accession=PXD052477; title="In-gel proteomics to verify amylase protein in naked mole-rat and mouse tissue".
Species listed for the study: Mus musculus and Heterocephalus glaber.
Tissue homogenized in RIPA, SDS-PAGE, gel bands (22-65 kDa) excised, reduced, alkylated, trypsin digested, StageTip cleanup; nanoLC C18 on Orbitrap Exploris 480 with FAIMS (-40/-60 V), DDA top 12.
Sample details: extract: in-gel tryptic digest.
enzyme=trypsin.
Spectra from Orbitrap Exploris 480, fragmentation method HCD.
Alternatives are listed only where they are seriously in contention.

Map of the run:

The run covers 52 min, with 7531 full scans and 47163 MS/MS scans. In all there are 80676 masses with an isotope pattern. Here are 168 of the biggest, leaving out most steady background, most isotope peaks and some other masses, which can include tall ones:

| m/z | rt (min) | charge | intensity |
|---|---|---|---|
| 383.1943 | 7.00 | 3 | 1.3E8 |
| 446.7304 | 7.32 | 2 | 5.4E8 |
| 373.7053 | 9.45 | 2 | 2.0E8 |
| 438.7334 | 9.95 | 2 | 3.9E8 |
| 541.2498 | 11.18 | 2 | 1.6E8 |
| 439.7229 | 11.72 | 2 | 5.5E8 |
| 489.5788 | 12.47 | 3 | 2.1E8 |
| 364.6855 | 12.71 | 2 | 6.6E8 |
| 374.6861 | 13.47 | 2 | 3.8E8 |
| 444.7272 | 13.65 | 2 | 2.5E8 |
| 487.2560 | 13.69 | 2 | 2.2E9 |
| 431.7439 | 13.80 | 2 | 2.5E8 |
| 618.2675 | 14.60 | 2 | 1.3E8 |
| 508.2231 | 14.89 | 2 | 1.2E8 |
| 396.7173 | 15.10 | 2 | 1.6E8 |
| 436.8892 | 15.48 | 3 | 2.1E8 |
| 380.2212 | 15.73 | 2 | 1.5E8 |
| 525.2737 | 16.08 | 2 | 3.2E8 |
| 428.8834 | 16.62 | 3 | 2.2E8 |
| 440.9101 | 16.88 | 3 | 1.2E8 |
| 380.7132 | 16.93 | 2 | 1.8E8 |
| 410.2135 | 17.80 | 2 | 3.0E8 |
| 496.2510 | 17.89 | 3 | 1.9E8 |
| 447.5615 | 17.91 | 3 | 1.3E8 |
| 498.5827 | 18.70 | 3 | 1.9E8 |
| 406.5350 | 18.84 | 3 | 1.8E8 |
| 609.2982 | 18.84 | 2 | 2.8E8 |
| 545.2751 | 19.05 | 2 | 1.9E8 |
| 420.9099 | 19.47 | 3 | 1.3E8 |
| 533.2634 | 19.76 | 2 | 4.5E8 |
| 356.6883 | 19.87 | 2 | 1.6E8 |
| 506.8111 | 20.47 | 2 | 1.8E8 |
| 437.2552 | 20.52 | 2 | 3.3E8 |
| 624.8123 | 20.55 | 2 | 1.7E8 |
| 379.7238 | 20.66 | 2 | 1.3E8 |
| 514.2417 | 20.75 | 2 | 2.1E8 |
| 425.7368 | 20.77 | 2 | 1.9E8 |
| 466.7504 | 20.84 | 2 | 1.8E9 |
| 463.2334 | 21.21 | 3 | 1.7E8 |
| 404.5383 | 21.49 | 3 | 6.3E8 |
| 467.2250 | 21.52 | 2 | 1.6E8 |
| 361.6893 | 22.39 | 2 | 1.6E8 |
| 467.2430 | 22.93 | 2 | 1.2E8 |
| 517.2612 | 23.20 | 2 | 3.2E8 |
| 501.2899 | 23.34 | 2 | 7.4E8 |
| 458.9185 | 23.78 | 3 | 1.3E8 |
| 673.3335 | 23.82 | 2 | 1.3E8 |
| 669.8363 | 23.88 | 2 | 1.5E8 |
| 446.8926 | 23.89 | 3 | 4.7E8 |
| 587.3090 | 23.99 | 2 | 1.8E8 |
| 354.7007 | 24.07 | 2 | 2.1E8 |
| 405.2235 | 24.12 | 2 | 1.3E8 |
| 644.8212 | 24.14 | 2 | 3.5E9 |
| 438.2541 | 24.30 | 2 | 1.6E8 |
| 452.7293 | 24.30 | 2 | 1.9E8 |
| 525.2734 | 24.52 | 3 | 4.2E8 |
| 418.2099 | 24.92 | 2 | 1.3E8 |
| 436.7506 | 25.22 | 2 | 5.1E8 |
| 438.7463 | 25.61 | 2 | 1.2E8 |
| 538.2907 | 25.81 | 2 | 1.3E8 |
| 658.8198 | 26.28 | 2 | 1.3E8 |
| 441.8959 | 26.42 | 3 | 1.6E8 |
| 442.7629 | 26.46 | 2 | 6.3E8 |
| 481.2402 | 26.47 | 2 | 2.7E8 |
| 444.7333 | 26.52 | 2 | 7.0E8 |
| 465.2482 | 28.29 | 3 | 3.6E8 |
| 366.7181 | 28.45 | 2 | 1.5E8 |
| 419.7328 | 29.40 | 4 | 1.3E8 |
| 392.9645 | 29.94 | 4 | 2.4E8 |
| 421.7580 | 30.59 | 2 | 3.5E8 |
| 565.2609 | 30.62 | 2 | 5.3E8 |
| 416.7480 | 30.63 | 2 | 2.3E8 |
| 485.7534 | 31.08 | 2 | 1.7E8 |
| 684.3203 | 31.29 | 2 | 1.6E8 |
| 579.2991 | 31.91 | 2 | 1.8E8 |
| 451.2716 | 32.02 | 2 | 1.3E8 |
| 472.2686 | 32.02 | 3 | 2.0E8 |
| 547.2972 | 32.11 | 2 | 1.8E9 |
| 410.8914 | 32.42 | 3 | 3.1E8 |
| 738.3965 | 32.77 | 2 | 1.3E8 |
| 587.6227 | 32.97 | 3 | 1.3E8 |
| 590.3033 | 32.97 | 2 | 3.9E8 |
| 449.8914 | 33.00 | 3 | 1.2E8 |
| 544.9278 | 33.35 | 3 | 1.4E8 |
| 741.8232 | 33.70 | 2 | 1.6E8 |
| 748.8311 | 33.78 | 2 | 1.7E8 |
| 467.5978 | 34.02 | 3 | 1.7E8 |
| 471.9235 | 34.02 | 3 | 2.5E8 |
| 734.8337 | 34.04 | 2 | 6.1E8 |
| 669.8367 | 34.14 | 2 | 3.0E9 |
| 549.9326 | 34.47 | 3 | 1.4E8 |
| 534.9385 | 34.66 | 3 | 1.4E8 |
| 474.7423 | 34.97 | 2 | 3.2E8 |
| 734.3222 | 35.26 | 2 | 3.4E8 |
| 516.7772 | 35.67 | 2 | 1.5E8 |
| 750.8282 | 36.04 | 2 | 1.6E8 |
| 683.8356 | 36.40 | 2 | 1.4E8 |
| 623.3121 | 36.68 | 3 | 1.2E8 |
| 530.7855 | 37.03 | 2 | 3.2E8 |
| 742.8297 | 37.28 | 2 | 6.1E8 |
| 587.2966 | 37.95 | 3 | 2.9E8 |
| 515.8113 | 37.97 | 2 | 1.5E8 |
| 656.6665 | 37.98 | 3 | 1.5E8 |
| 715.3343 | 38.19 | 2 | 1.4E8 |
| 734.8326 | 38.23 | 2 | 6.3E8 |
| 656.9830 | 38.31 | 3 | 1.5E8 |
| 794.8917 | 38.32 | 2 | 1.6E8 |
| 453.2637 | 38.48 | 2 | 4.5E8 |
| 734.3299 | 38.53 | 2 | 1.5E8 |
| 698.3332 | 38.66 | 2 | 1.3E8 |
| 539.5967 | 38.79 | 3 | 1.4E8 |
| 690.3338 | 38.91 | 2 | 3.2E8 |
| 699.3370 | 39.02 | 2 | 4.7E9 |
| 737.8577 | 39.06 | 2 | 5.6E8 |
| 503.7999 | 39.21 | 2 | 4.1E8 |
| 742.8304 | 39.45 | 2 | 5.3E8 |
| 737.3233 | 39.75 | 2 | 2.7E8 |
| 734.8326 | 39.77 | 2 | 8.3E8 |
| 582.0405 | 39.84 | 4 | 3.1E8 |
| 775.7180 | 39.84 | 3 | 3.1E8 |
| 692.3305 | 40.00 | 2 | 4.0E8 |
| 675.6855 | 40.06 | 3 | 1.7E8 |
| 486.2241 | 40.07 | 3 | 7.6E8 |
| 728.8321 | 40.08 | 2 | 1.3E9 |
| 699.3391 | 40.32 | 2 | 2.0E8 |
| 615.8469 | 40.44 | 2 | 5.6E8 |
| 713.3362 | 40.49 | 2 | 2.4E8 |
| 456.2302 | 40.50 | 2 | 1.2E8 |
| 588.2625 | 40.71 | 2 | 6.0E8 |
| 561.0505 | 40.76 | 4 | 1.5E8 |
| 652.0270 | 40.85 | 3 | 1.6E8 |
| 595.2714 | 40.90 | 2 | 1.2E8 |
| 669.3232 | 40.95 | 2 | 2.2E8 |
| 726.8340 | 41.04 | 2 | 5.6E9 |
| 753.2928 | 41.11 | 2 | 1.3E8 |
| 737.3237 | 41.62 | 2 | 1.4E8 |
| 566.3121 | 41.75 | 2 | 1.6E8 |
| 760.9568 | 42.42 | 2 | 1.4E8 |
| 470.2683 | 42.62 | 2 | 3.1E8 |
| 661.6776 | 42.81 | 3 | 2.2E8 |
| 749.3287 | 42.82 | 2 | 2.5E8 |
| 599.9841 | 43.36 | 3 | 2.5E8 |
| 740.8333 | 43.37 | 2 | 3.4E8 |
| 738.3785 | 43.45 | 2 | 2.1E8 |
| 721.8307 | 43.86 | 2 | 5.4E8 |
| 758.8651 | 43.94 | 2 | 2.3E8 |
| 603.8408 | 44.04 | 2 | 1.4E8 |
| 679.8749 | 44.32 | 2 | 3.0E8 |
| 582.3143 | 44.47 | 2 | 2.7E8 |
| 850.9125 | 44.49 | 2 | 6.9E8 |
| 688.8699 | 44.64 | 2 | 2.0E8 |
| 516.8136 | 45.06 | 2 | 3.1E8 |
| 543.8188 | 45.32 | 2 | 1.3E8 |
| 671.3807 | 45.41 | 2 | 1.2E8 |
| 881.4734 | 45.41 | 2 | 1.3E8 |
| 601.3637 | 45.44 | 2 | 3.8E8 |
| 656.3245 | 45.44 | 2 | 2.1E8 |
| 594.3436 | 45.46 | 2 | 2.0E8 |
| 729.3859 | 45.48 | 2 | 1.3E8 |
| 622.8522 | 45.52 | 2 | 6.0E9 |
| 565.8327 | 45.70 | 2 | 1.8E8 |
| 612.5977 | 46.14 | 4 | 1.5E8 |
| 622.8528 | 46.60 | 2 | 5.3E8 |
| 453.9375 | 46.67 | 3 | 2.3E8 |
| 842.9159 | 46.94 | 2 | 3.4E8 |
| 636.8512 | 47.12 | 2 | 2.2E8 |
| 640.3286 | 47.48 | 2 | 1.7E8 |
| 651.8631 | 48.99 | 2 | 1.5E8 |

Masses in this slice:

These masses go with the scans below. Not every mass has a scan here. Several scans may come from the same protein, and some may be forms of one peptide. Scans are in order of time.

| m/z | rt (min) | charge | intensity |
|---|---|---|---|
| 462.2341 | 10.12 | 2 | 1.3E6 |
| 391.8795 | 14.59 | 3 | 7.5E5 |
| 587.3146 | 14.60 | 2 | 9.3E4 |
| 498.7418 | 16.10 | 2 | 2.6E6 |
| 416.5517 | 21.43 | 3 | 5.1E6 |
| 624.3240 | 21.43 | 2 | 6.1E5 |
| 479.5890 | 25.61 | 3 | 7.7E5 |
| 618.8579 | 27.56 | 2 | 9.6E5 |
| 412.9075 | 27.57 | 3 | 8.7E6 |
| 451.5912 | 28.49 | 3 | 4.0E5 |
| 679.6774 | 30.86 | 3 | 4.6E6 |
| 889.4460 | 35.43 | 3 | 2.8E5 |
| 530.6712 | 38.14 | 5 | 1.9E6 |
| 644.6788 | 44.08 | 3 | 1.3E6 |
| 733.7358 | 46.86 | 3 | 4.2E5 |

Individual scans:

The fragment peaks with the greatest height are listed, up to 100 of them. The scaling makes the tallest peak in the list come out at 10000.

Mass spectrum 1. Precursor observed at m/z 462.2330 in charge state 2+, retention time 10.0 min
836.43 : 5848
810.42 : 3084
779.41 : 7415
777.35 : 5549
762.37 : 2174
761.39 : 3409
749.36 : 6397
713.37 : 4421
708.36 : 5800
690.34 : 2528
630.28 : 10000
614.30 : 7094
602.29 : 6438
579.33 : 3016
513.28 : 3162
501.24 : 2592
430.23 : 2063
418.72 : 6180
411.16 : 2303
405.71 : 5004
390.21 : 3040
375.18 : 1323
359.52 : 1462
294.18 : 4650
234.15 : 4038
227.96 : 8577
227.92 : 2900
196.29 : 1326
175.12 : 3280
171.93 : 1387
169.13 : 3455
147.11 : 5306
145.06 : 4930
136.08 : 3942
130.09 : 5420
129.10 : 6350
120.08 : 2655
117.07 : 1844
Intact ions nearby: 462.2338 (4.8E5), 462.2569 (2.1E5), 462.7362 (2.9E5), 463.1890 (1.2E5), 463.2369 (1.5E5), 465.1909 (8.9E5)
Best match: SGAEREFK, probability 99%
Annotation: a2 (117.07) | imm F (120.08) | y1-H2O (129.10) | y1-NH3 (130.09) | b2 (145.06) | y1 (147.11) | y2 (294.18) | y6^2 (390.21) | y7^2 (418.72) | b5 (501.24) | y4 (579.33) | b6 (630.28) | y5 (708.36) | a7 (749.36) | y6-H2O (761.39) | b7 (777.35) | y6 (779.41) | y7 (836.43)

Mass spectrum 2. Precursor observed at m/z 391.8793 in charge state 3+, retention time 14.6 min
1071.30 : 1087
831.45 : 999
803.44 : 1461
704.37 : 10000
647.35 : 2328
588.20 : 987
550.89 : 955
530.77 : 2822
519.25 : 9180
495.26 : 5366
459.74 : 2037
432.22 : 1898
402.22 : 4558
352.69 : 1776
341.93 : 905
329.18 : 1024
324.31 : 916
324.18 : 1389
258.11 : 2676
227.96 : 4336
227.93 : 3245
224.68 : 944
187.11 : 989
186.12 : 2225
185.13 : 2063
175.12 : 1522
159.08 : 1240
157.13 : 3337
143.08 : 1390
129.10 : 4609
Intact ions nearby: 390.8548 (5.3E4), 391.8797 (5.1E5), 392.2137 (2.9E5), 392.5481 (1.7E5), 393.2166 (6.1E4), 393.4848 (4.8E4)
Best match: LAADVGKSGAER, probability 99%
Annotation: internal AA (143.08) | a2 (157.13) | y1 (175.12) | b2 (185.13) | internal GK (186.12) | internal AAD (258.11) | y6^2 (324.18) | y7^2 (352.69) | y8^2 (402.22) | y4 (432.22) | y9^2 (459.74) | y10^2 (495.26) | y5 (519.25) | y11^2 (530.77) | y6 (647.35) | y7 (704.37) | y8 (803.44)

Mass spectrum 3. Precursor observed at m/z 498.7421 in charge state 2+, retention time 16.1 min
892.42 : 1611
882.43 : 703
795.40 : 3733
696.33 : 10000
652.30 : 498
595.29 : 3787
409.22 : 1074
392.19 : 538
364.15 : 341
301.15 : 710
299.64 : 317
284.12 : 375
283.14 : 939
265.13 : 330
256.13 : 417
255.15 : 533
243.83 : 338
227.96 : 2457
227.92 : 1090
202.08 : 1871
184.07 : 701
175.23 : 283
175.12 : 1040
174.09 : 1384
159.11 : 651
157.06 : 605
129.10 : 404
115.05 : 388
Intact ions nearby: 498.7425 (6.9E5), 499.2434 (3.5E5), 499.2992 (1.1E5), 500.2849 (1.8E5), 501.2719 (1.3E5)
Best match: NSVTGEYAR, probability 99%
Annotation: a2 (174.09) | y1 (175.12) | b2-H2O (184.07) | b2 (202.08) | b3-H2O (283.14) | b3-NH3 (284.12) | b3 (301.15) | internal EYA (364.15) | y3-NH3 (392.19) | y3 (409.22) | y5 (595.29) | y6 (696.33) | y7 (795.40) | y8 (882.43)

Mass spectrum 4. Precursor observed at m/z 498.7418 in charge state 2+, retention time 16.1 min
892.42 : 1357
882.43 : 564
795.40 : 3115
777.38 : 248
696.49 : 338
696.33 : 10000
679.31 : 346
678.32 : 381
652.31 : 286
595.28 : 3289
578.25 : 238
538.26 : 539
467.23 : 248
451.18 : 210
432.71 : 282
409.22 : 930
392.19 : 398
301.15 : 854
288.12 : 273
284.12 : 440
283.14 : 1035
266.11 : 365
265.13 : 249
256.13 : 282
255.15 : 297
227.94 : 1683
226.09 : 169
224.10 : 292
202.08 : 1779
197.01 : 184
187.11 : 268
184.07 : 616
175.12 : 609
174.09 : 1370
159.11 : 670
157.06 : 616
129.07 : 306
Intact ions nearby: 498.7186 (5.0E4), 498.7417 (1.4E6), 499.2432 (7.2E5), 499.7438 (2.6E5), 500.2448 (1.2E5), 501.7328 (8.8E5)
Same precursor as scan 3 and at about the same time. Shared peaks include that scan's b2, b3, y1, y3, y5, y6, y7 and y8.
Best match: NSVTGEYAR, probability 99%
Annotation: internal SV-CO (159.11) | a2 (174.09) | y1 (175.12) | b2-H2O (184.07) | internal SV (187.11) | b2 (202.08) | b3-H2O (283.14) | b3-NH3 (284.12) | internal TGE (288.12) | b3 (301.15) | y3-NH3 (392.19) | y3 (409.22) | y8-H2O^2 (432.71) | y4 (538.26) | y5-NH3 (578.25) | y5 (595.28) | y6-H2O (678.32) | y6-NH3 (679.31) | y6 (696.33) | y7-H2O (777.38) | y7 (795.40) | y8 (882.43)

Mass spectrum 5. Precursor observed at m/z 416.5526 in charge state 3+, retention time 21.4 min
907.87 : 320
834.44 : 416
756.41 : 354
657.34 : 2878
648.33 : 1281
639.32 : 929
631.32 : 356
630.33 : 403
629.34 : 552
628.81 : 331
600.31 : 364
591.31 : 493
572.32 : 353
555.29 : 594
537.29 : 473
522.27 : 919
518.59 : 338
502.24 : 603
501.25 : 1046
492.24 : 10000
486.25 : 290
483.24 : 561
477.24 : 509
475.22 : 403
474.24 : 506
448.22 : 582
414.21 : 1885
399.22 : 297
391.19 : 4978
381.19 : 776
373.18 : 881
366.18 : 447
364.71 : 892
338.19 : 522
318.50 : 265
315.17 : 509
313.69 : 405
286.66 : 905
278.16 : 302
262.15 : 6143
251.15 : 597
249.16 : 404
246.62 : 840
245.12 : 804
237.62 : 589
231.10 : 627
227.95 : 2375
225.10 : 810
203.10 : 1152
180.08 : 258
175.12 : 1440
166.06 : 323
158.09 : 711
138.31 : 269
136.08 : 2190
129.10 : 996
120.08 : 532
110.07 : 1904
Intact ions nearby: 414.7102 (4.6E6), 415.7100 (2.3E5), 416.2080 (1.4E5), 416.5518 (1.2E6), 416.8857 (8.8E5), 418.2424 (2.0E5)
Best match: YLHSVGVTESR, probability 99%
Annotation: imm H (110.07) | imm Y (136.08) | y1-NH3 (158.09) | y1 (175.12) | internal TE-CO (203.10) | internal HS (225.10) | internal TE (231.10) | y4-H2O^2 (237.62) | y2-NH3 (245.12) | y4^2 (246.62) | a2 (249.16) | internal LH (251.15) | y2 (262.15) | y3-H2O (373.18) | internal HSVG (381.19) | y3 (391.19) | b3 (414.21) | y4-H2O (474.24) | y4-NH3 (475.22) | y9-H2O^2 (477.24) | b4-H2O (483.24) | y9^2 (486.25) | y4 (492.24) | b4 (501.25) | a5 (572.32) | y5 (591.31) | b5 (600.31) | a6 (629.34) | y6-H2O (630.33) | b6-H2O (639.32) | y6 (648.33) | b6 (657.34) | b7 (756.41) | y8 (834.44)

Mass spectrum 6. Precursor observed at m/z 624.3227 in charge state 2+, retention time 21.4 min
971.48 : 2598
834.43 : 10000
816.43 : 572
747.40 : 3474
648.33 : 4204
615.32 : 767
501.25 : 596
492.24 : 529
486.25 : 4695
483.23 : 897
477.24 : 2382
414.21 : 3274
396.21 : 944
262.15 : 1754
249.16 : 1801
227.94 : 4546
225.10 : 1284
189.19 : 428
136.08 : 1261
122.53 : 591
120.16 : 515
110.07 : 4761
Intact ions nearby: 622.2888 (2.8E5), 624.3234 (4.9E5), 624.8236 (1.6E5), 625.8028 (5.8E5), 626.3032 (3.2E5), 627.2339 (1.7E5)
Same neutral mass as scan 5, at another charge and at about the same time. Shared peaks include that scan's b3, b4, y2, y4, y6, y8 and y9^2.
Best match: YLHSVGVTESR, probability 99%
Annotation: imm H (110.07) | imm Y (136.08) | internal HS (225.10) | a2 (249.16) | y2 (262.15) | b3-H2O (396.21) | b3 (414.21) | y9-H2O^2 (477.24) | b4-H2O (483.23) | y9^2 (486.25) | y4 (492.24) | b4 (501.25) | precursor-H2O^2 (615.32) | y6 (648.33) | y7 (747.40) | y8-H2O (816.43) | y8 (834.43) | y9 (971.48)

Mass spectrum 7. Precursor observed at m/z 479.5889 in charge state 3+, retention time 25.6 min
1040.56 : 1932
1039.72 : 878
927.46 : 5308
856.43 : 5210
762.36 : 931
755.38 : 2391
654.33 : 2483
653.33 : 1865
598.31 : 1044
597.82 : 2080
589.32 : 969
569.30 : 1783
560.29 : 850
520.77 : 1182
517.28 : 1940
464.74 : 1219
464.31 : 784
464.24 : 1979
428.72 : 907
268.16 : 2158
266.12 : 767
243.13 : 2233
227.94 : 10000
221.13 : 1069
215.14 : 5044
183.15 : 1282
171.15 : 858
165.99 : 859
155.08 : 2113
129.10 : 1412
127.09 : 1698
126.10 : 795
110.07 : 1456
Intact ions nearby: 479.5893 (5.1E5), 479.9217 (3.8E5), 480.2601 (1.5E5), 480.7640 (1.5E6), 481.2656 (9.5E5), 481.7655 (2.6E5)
Best match: LEGPLATTHSTGPR, probability 99%
Annotation: imm H (110.07) | internal GP-CO (127.09) | internal GP (155.08) | a2 (215.14) | b2 (243.13) | internal GPL (268.16) | y8^2 (428.72) | y9^2 (464.24) | y5 (517.28) | y10^2 (520.77) | y11-H2O^2 (560.29) | y11^2 (569.30) | y12^2 (597.82) | y13-H2O^2 (653.33) | y6 (654.33) | y7 (755.38) | y8 (856.43) | y9 (927.46) | y10 (1040.56)

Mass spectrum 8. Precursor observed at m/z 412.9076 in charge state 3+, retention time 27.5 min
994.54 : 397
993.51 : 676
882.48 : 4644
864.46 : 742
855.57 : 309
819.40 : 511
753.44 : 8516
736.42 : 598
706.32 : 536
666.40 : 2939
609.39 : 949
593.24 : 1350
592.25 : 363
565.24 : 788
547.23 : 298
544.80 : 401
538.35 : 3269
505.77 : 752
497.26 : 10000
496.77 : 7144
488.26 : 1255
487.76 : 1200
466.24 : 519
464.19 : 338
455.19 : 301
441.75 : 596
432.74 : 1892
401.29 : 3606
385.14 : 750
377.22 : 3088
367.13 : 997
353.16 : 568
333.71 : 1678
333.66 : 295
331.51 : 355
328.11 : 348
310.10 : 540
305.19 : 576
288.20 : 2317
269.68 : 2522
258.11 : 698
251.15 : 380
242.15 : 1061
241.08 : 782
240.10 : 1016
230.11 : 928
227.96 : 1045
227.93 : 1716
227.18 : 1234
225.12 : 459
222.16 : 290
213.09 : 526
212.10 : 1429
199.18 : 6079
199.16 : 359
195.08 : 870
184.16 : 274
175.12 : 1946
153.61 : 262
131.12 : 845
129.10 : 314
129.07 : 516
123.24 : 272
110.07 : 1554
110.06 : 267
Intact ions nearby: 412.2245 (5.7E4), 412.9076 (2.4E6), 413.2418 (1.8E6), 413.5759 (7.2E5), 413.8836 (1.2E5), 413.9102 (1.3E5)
Best match: IIQESGAHILR, probability 99%
Annotation: imm H (110.07) | internal GA (129.07) | y1 (175.12) | a2 (199.18) | b2 (227.18) | internal QE-CO (230.11) | internal QE-H2O (240.10) | internal IQ (242.15) | internal HI (251.15) | internal QE (258.11) | y4^2 (269.68) | y2 (288.20) | y5^2 (305.19) | y6^2 (333.71) | internal SGAH (353.16) | y7^2 (377.22) | y3 (401.29) | y8-H2O^2 (432.74) | y8^2 (441.75) | y9-H2O^2 (496.77) | y9-NH3^2 (497.26) | y9^2 (505.77) | y4 (538.35) | y5 (609.39) | y6 (666.40) | y7 (753.44) | b8-NH3 (819.40) | y8-H2O (864.46) | y8 (882.48) | y9-NH3 (993.51)

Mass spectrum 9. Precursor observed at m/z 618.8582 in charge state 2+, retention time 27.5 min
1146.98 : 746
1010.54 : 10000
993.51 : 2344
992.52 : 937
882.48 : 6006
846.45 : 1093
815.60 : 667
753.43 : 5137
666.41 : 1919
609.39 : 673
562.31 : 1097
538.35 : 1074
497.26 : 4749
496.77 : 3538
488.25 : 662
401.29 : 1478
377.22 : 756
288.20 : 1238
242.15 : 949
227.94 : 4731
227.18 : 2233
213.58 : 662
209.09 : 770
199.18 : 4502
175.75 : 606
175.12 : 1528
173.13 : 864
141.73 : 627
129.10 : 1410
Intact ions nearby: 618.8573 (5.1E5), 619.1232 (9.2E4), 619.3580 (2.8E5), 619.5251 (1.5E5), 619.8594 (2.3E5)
Same neutral mass as scan 8, at another charge and at about the same time. Recurring here: scan 8's y2, y3, y4, y5, y6, y7, y7^2 and y8.
Best match: IIQESGAHILR, probability 99%
Annotation: y1 (175.12) | a2 (199.18) | b2 (227.18) | internal IQ (242.15) | y2 (288.20) | y7^2 (377.22) | y3 (401.29) | y9-H2O^2 (496.77) | y9-NH3^2 (497.26) | y4 (538.35) | y10^2 (562.31) | y5 (609.39) | y6 (666.41) | y7 (753.43) | y8 (882.48) | y9-H2O (992.52) | y9-NH3 (993.51) | y9 (1010.54)

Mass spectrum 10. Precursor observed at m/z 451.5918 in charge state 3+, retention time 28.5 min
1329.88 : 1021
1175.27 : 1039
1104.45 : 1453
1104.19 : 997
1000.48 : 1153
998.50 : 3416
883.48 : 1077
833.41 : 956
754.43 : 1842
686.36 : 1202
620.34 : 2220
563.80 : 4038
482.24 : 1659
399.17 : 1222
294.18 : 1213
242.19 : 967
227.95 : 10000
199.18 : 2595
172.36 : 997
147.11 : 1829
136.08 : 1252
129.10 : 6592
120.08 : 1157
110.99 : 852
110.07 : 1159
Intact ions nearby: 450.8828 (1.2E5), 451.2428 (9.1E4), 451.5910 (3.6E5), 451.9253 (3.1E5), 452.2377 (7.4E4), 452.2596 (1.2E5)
Best match: ILKDEGGKAFFK, probability 99%
Annotation: imm F (120.08) | y1-H2O (129.10) | y1 (147.11) | a2 (199.18) | y2 (294.18) | y10^2 (563.80) | y11^2 (620.34) | y7 (754.43) | y8 (883.48) | y9 (998.50)

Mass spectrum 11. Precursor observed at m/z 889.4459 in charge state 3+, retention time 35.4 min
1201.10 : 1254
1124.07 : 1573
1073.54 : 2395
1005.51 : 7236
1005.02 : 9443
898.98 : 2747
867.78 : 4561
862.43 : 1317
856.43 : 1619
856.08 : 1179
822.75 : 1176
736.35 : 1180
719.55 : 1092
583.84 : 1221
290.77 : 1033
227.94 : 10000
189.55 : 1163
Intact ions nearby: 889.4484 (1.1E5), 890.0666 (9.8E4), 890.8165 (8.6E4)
Best match: VTM[+15.9949]ATHPDGFRLEGPLATTHSTGPR selected as M+1, probability 90%
Annotation: b13^2 (736.35) | y8 (856.43) | precursor-CH4SO^3 (867.78) | y17^2 (898.98) | y19^2 (1005.02) | y20^2 (1073.54) | y21^2 (1124.07)

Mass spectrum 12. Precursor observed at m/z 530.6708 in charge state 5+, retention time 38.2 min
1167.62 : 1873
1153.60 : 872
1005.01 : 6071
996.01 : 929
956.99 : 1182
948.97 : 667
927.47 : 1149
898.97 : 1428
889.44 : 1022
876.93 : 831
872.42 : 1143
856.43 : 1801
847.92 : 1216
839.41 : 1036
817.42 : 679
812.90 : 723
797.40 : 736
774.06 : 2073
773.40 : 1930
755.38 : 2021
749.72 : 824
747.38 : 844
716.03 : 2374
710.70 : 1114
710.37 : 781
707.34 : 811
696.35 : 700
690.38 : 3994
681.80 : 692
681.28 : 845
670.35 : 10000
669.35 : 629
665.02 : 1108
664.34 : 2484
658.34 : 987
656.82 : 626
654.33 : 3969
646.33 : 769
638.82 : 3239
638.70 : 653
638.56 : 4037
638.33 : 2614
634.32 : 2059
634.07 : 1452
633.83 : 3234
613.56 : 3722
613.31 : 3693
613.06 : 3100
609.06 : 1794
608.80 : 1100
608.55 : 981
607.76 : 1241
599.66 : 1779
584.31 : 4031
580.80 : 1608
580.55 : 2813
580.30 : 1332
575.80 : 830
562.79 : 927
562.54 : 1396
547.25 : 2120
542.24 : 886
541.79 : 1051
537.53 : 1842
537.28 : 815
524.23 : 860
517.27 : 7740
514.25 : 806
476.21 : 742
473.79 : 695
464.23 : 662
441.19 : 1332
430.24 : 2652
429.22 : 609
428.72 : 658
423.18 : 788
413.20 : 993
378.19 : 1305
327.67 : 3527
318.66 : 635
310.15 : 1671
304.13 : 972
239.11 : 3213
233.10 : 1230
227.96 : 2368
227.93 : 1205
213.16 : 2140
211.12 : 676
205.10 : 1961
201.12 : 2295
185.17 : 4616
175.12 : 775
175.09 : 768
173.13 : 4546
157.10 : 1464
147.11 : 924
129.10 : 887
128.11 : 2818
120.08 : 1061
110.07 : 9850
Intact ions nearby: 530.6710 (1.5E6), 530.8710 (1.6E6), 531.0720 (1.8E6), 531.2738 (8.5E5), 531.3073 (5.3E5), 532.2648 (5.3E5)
Relative to scan 7, the neutral mass is about 1212.57 Da heavier. Recurring here: scan 7's y5, y6, y7, y8, y8^2, y9 and y9^2.
Best match: VTMATHPDGFRLEGPLATTHSTGPR, probability 99%
Annotation: imm H (110.07) | imm F (120.08) | a2 (173.13) | y1 (175.12) | b2 (201.12) | internal TMA (304.13) | internal ATH (310.15) | y6-H2O^2 (318.66) | y6^2 (327.67) | y7^2 (378.19) | y8^2 (428.72) | y4 (430.24) | internal MATH (441.19) | y9^2 (464.23) | y5 (517.27) | y17^3 (599.66) | y6 (654.33) | y19^3 (670.35) | y14-NH3^2 (710.37) | y20^3 (716.03) | y21^3 (749.72) | y7 (755.38) | y22^3 (773.40) | y8-NH3 (839.41) | y8 (856.43) | y17^2 (898.97) | y9 (927.47) | y19-H2O^2 (996.01) | y19^2 (1005.01)

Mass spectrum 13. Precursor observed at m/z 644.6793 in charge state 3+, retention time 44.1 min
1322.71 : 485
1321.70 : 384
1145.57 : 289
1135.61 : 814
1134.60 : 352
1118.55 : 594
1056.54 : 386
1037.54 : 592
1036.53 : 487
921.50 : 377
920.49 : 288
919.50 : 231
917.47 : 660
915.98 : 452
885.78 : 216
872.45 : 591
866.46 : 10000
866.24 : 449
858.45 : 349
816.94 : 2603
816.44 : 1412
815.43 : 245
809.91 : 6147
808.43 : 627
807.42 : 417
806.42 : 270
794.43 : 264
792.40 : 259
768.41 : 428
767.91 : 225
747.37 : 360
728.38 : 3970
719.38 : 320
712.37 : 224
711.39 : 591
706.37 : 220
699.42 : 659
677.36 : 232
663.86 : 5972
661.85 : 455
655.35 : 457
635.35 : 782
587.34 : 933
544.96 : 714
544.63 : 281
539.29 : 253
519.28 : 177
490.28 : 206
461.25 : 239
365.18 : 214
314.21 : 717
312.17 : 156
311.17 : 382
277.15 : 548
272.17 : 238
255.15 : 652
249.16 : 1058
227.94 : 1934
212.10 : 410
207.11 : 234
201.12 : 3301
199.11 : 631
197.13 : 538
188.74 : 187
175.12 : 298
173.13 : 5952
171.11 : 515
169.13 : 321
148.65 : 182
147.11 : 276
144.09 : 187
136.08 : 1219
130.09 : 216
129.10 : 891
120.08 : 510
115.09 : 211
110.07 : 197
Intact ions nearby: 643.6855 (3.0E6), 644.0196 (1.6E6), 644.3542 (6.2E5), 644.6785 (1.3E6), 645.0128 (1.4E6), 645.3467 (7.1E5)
Best match: TVLYEGPVRGLC[+57.0215]PFAPR, probability 99%
Annotation: imm F (120.08) | imm Y (136.08) | internal PV-CO (169.13) | internal GL (171.11) | a2 (173.13) | y1 (175.12) | internal PV (197.13) | b2 (201.12) | internal LY-CO (249.16) | y2-NH3 (255.15) | y2 (272.17) | internal LY (277.15) | b3 (314.21) | y4 (490.28) | y5 (587.34) | y11^2 (635.35) | y12-NH3^2 (655.35) | y12^2 (663.86) | y13-H2O^2 (719.38) | y13^2 (728.38) | y6 (747.37) | y14^2 (809.91) | y15^2 (866.46) | y16^2 (915.98) | y8 (917.47) | y9-NH3 (1056.54)

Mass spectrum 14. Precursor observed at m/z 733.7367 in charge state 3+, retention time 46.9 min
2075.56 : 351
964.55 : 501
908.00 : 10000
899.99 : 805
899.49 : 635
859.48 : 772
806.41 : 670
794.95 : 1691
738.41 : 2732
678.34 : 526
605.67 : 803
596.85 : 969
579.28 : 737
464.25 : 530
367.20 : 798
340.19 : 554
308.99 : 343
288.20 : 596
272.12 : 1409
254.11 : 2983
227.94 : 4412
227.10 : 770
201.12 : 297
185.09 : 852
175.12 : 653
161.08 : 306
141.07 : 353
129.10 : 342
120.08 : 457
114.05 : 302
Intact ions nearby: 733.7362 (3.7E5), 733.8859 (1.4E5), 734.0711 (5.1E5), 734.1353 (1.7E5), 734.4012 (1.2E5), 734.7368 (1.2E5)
Best match: [+42.0106]-AASLPELPADRVQHIAAELR, probability 99%
Annotation: b1 (114.05) | y1 (175.12) | b2 (185.09) | internal PE (227.10) | b3-H2O (254.11) | b3 (272.12) | y2 (288.20) | internal LPE (340.19) | b4-H2O (367.20) | b5-H2O (464.25) | y10^2 (596.85) | y13^2 (738.41) | y14^2 (794.95) | y15^2 (859.48) | y16-NH3^2 (899.49) | y16-NH3^2 M+1 (899.99) | y16^2 (908.00) | y17^2 (964.55)

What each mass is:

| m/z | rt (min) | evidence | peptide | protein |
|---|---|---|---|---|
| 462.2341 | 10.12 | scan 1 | SGAEREFK | SLC25A6 |
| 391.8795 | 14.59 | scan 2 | LAADVGKSGAER | SLC25A6 |
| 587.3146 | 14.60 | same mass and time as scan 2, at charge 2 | LAADVGKSGAER | SLC25A6 |
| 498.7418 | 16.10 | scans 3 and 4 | NSVTGEYAR | Iah1 |
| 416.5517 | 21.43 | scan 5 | YLHSVGVTESR | Iah1 |
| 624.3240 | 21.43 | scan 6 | YLHSVGVTESR | Iah1 |
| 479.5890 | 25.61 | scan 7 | LEGPLATTHSTGPR | Aspartate dehydrogenase domain-containing protein (G5B8T0) |
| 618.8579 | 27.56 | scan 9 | IIQESGAHILR | Aspartate dehydrogenase domain-containing protein (G5B8T0) |
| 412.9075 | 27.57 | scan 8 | IIQESGAHILR | Aspartate dehydrogenase domain-containing protein (G5B8T0) |
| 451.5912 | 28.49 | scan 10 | ILKDEGGKAFFK | SLC25A6 |
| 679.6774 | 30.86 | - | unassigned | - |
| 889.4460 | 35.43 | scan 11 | VTM[+15.9949]ATHPDGFRLEGPLATTHSTGPR selected as M+1 | Aspartate dehydrogenase domain-containing protein (G5B8T0) |
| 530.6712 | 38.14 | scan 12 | VTMATHPDGFRLEGPLATTHSTGPR | Aspartate dehydrogenase domain-containing protein (G5B8T0) |
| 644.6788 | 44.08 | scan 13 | TVLYEGPVRGLC[+57.0215]PFAPR | Aspartate dehydrogenase domain-containing protein (G5B8T0) |
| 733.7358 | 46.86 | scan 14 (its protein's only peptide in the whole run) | [+42.0106]-AASLPELPADRVQHIAAELR | Kynu (rests on one peptide) |

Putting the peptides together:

- Scans 1, 2 and 10: 3 peptides of ADP/ATP translocase (SLC25A6, A0A0P6JGD2, Heterocephalus glaber). These scans cover residues 141-155 and 261-272 of its 298 residues.
- Scans 3, 4, 5 and 6: 2 peptides of Isoamyl acetate-hydrolyzing esterase 1 homolog (Iah1, A0AAX6SH19, Heterocephalus glaber). These scans cover residues 124-134 and 163-171 of its 260 residues.
- Scans 7, 8, 9, 11, 12 and 13: 4 peptides of Aspartate dehydrogenase domain-containing protein (GW7_15327, G5B8T0, Heterocephalus glaber). These scans cover residues 72-82 and 141-182 of its 276 residues.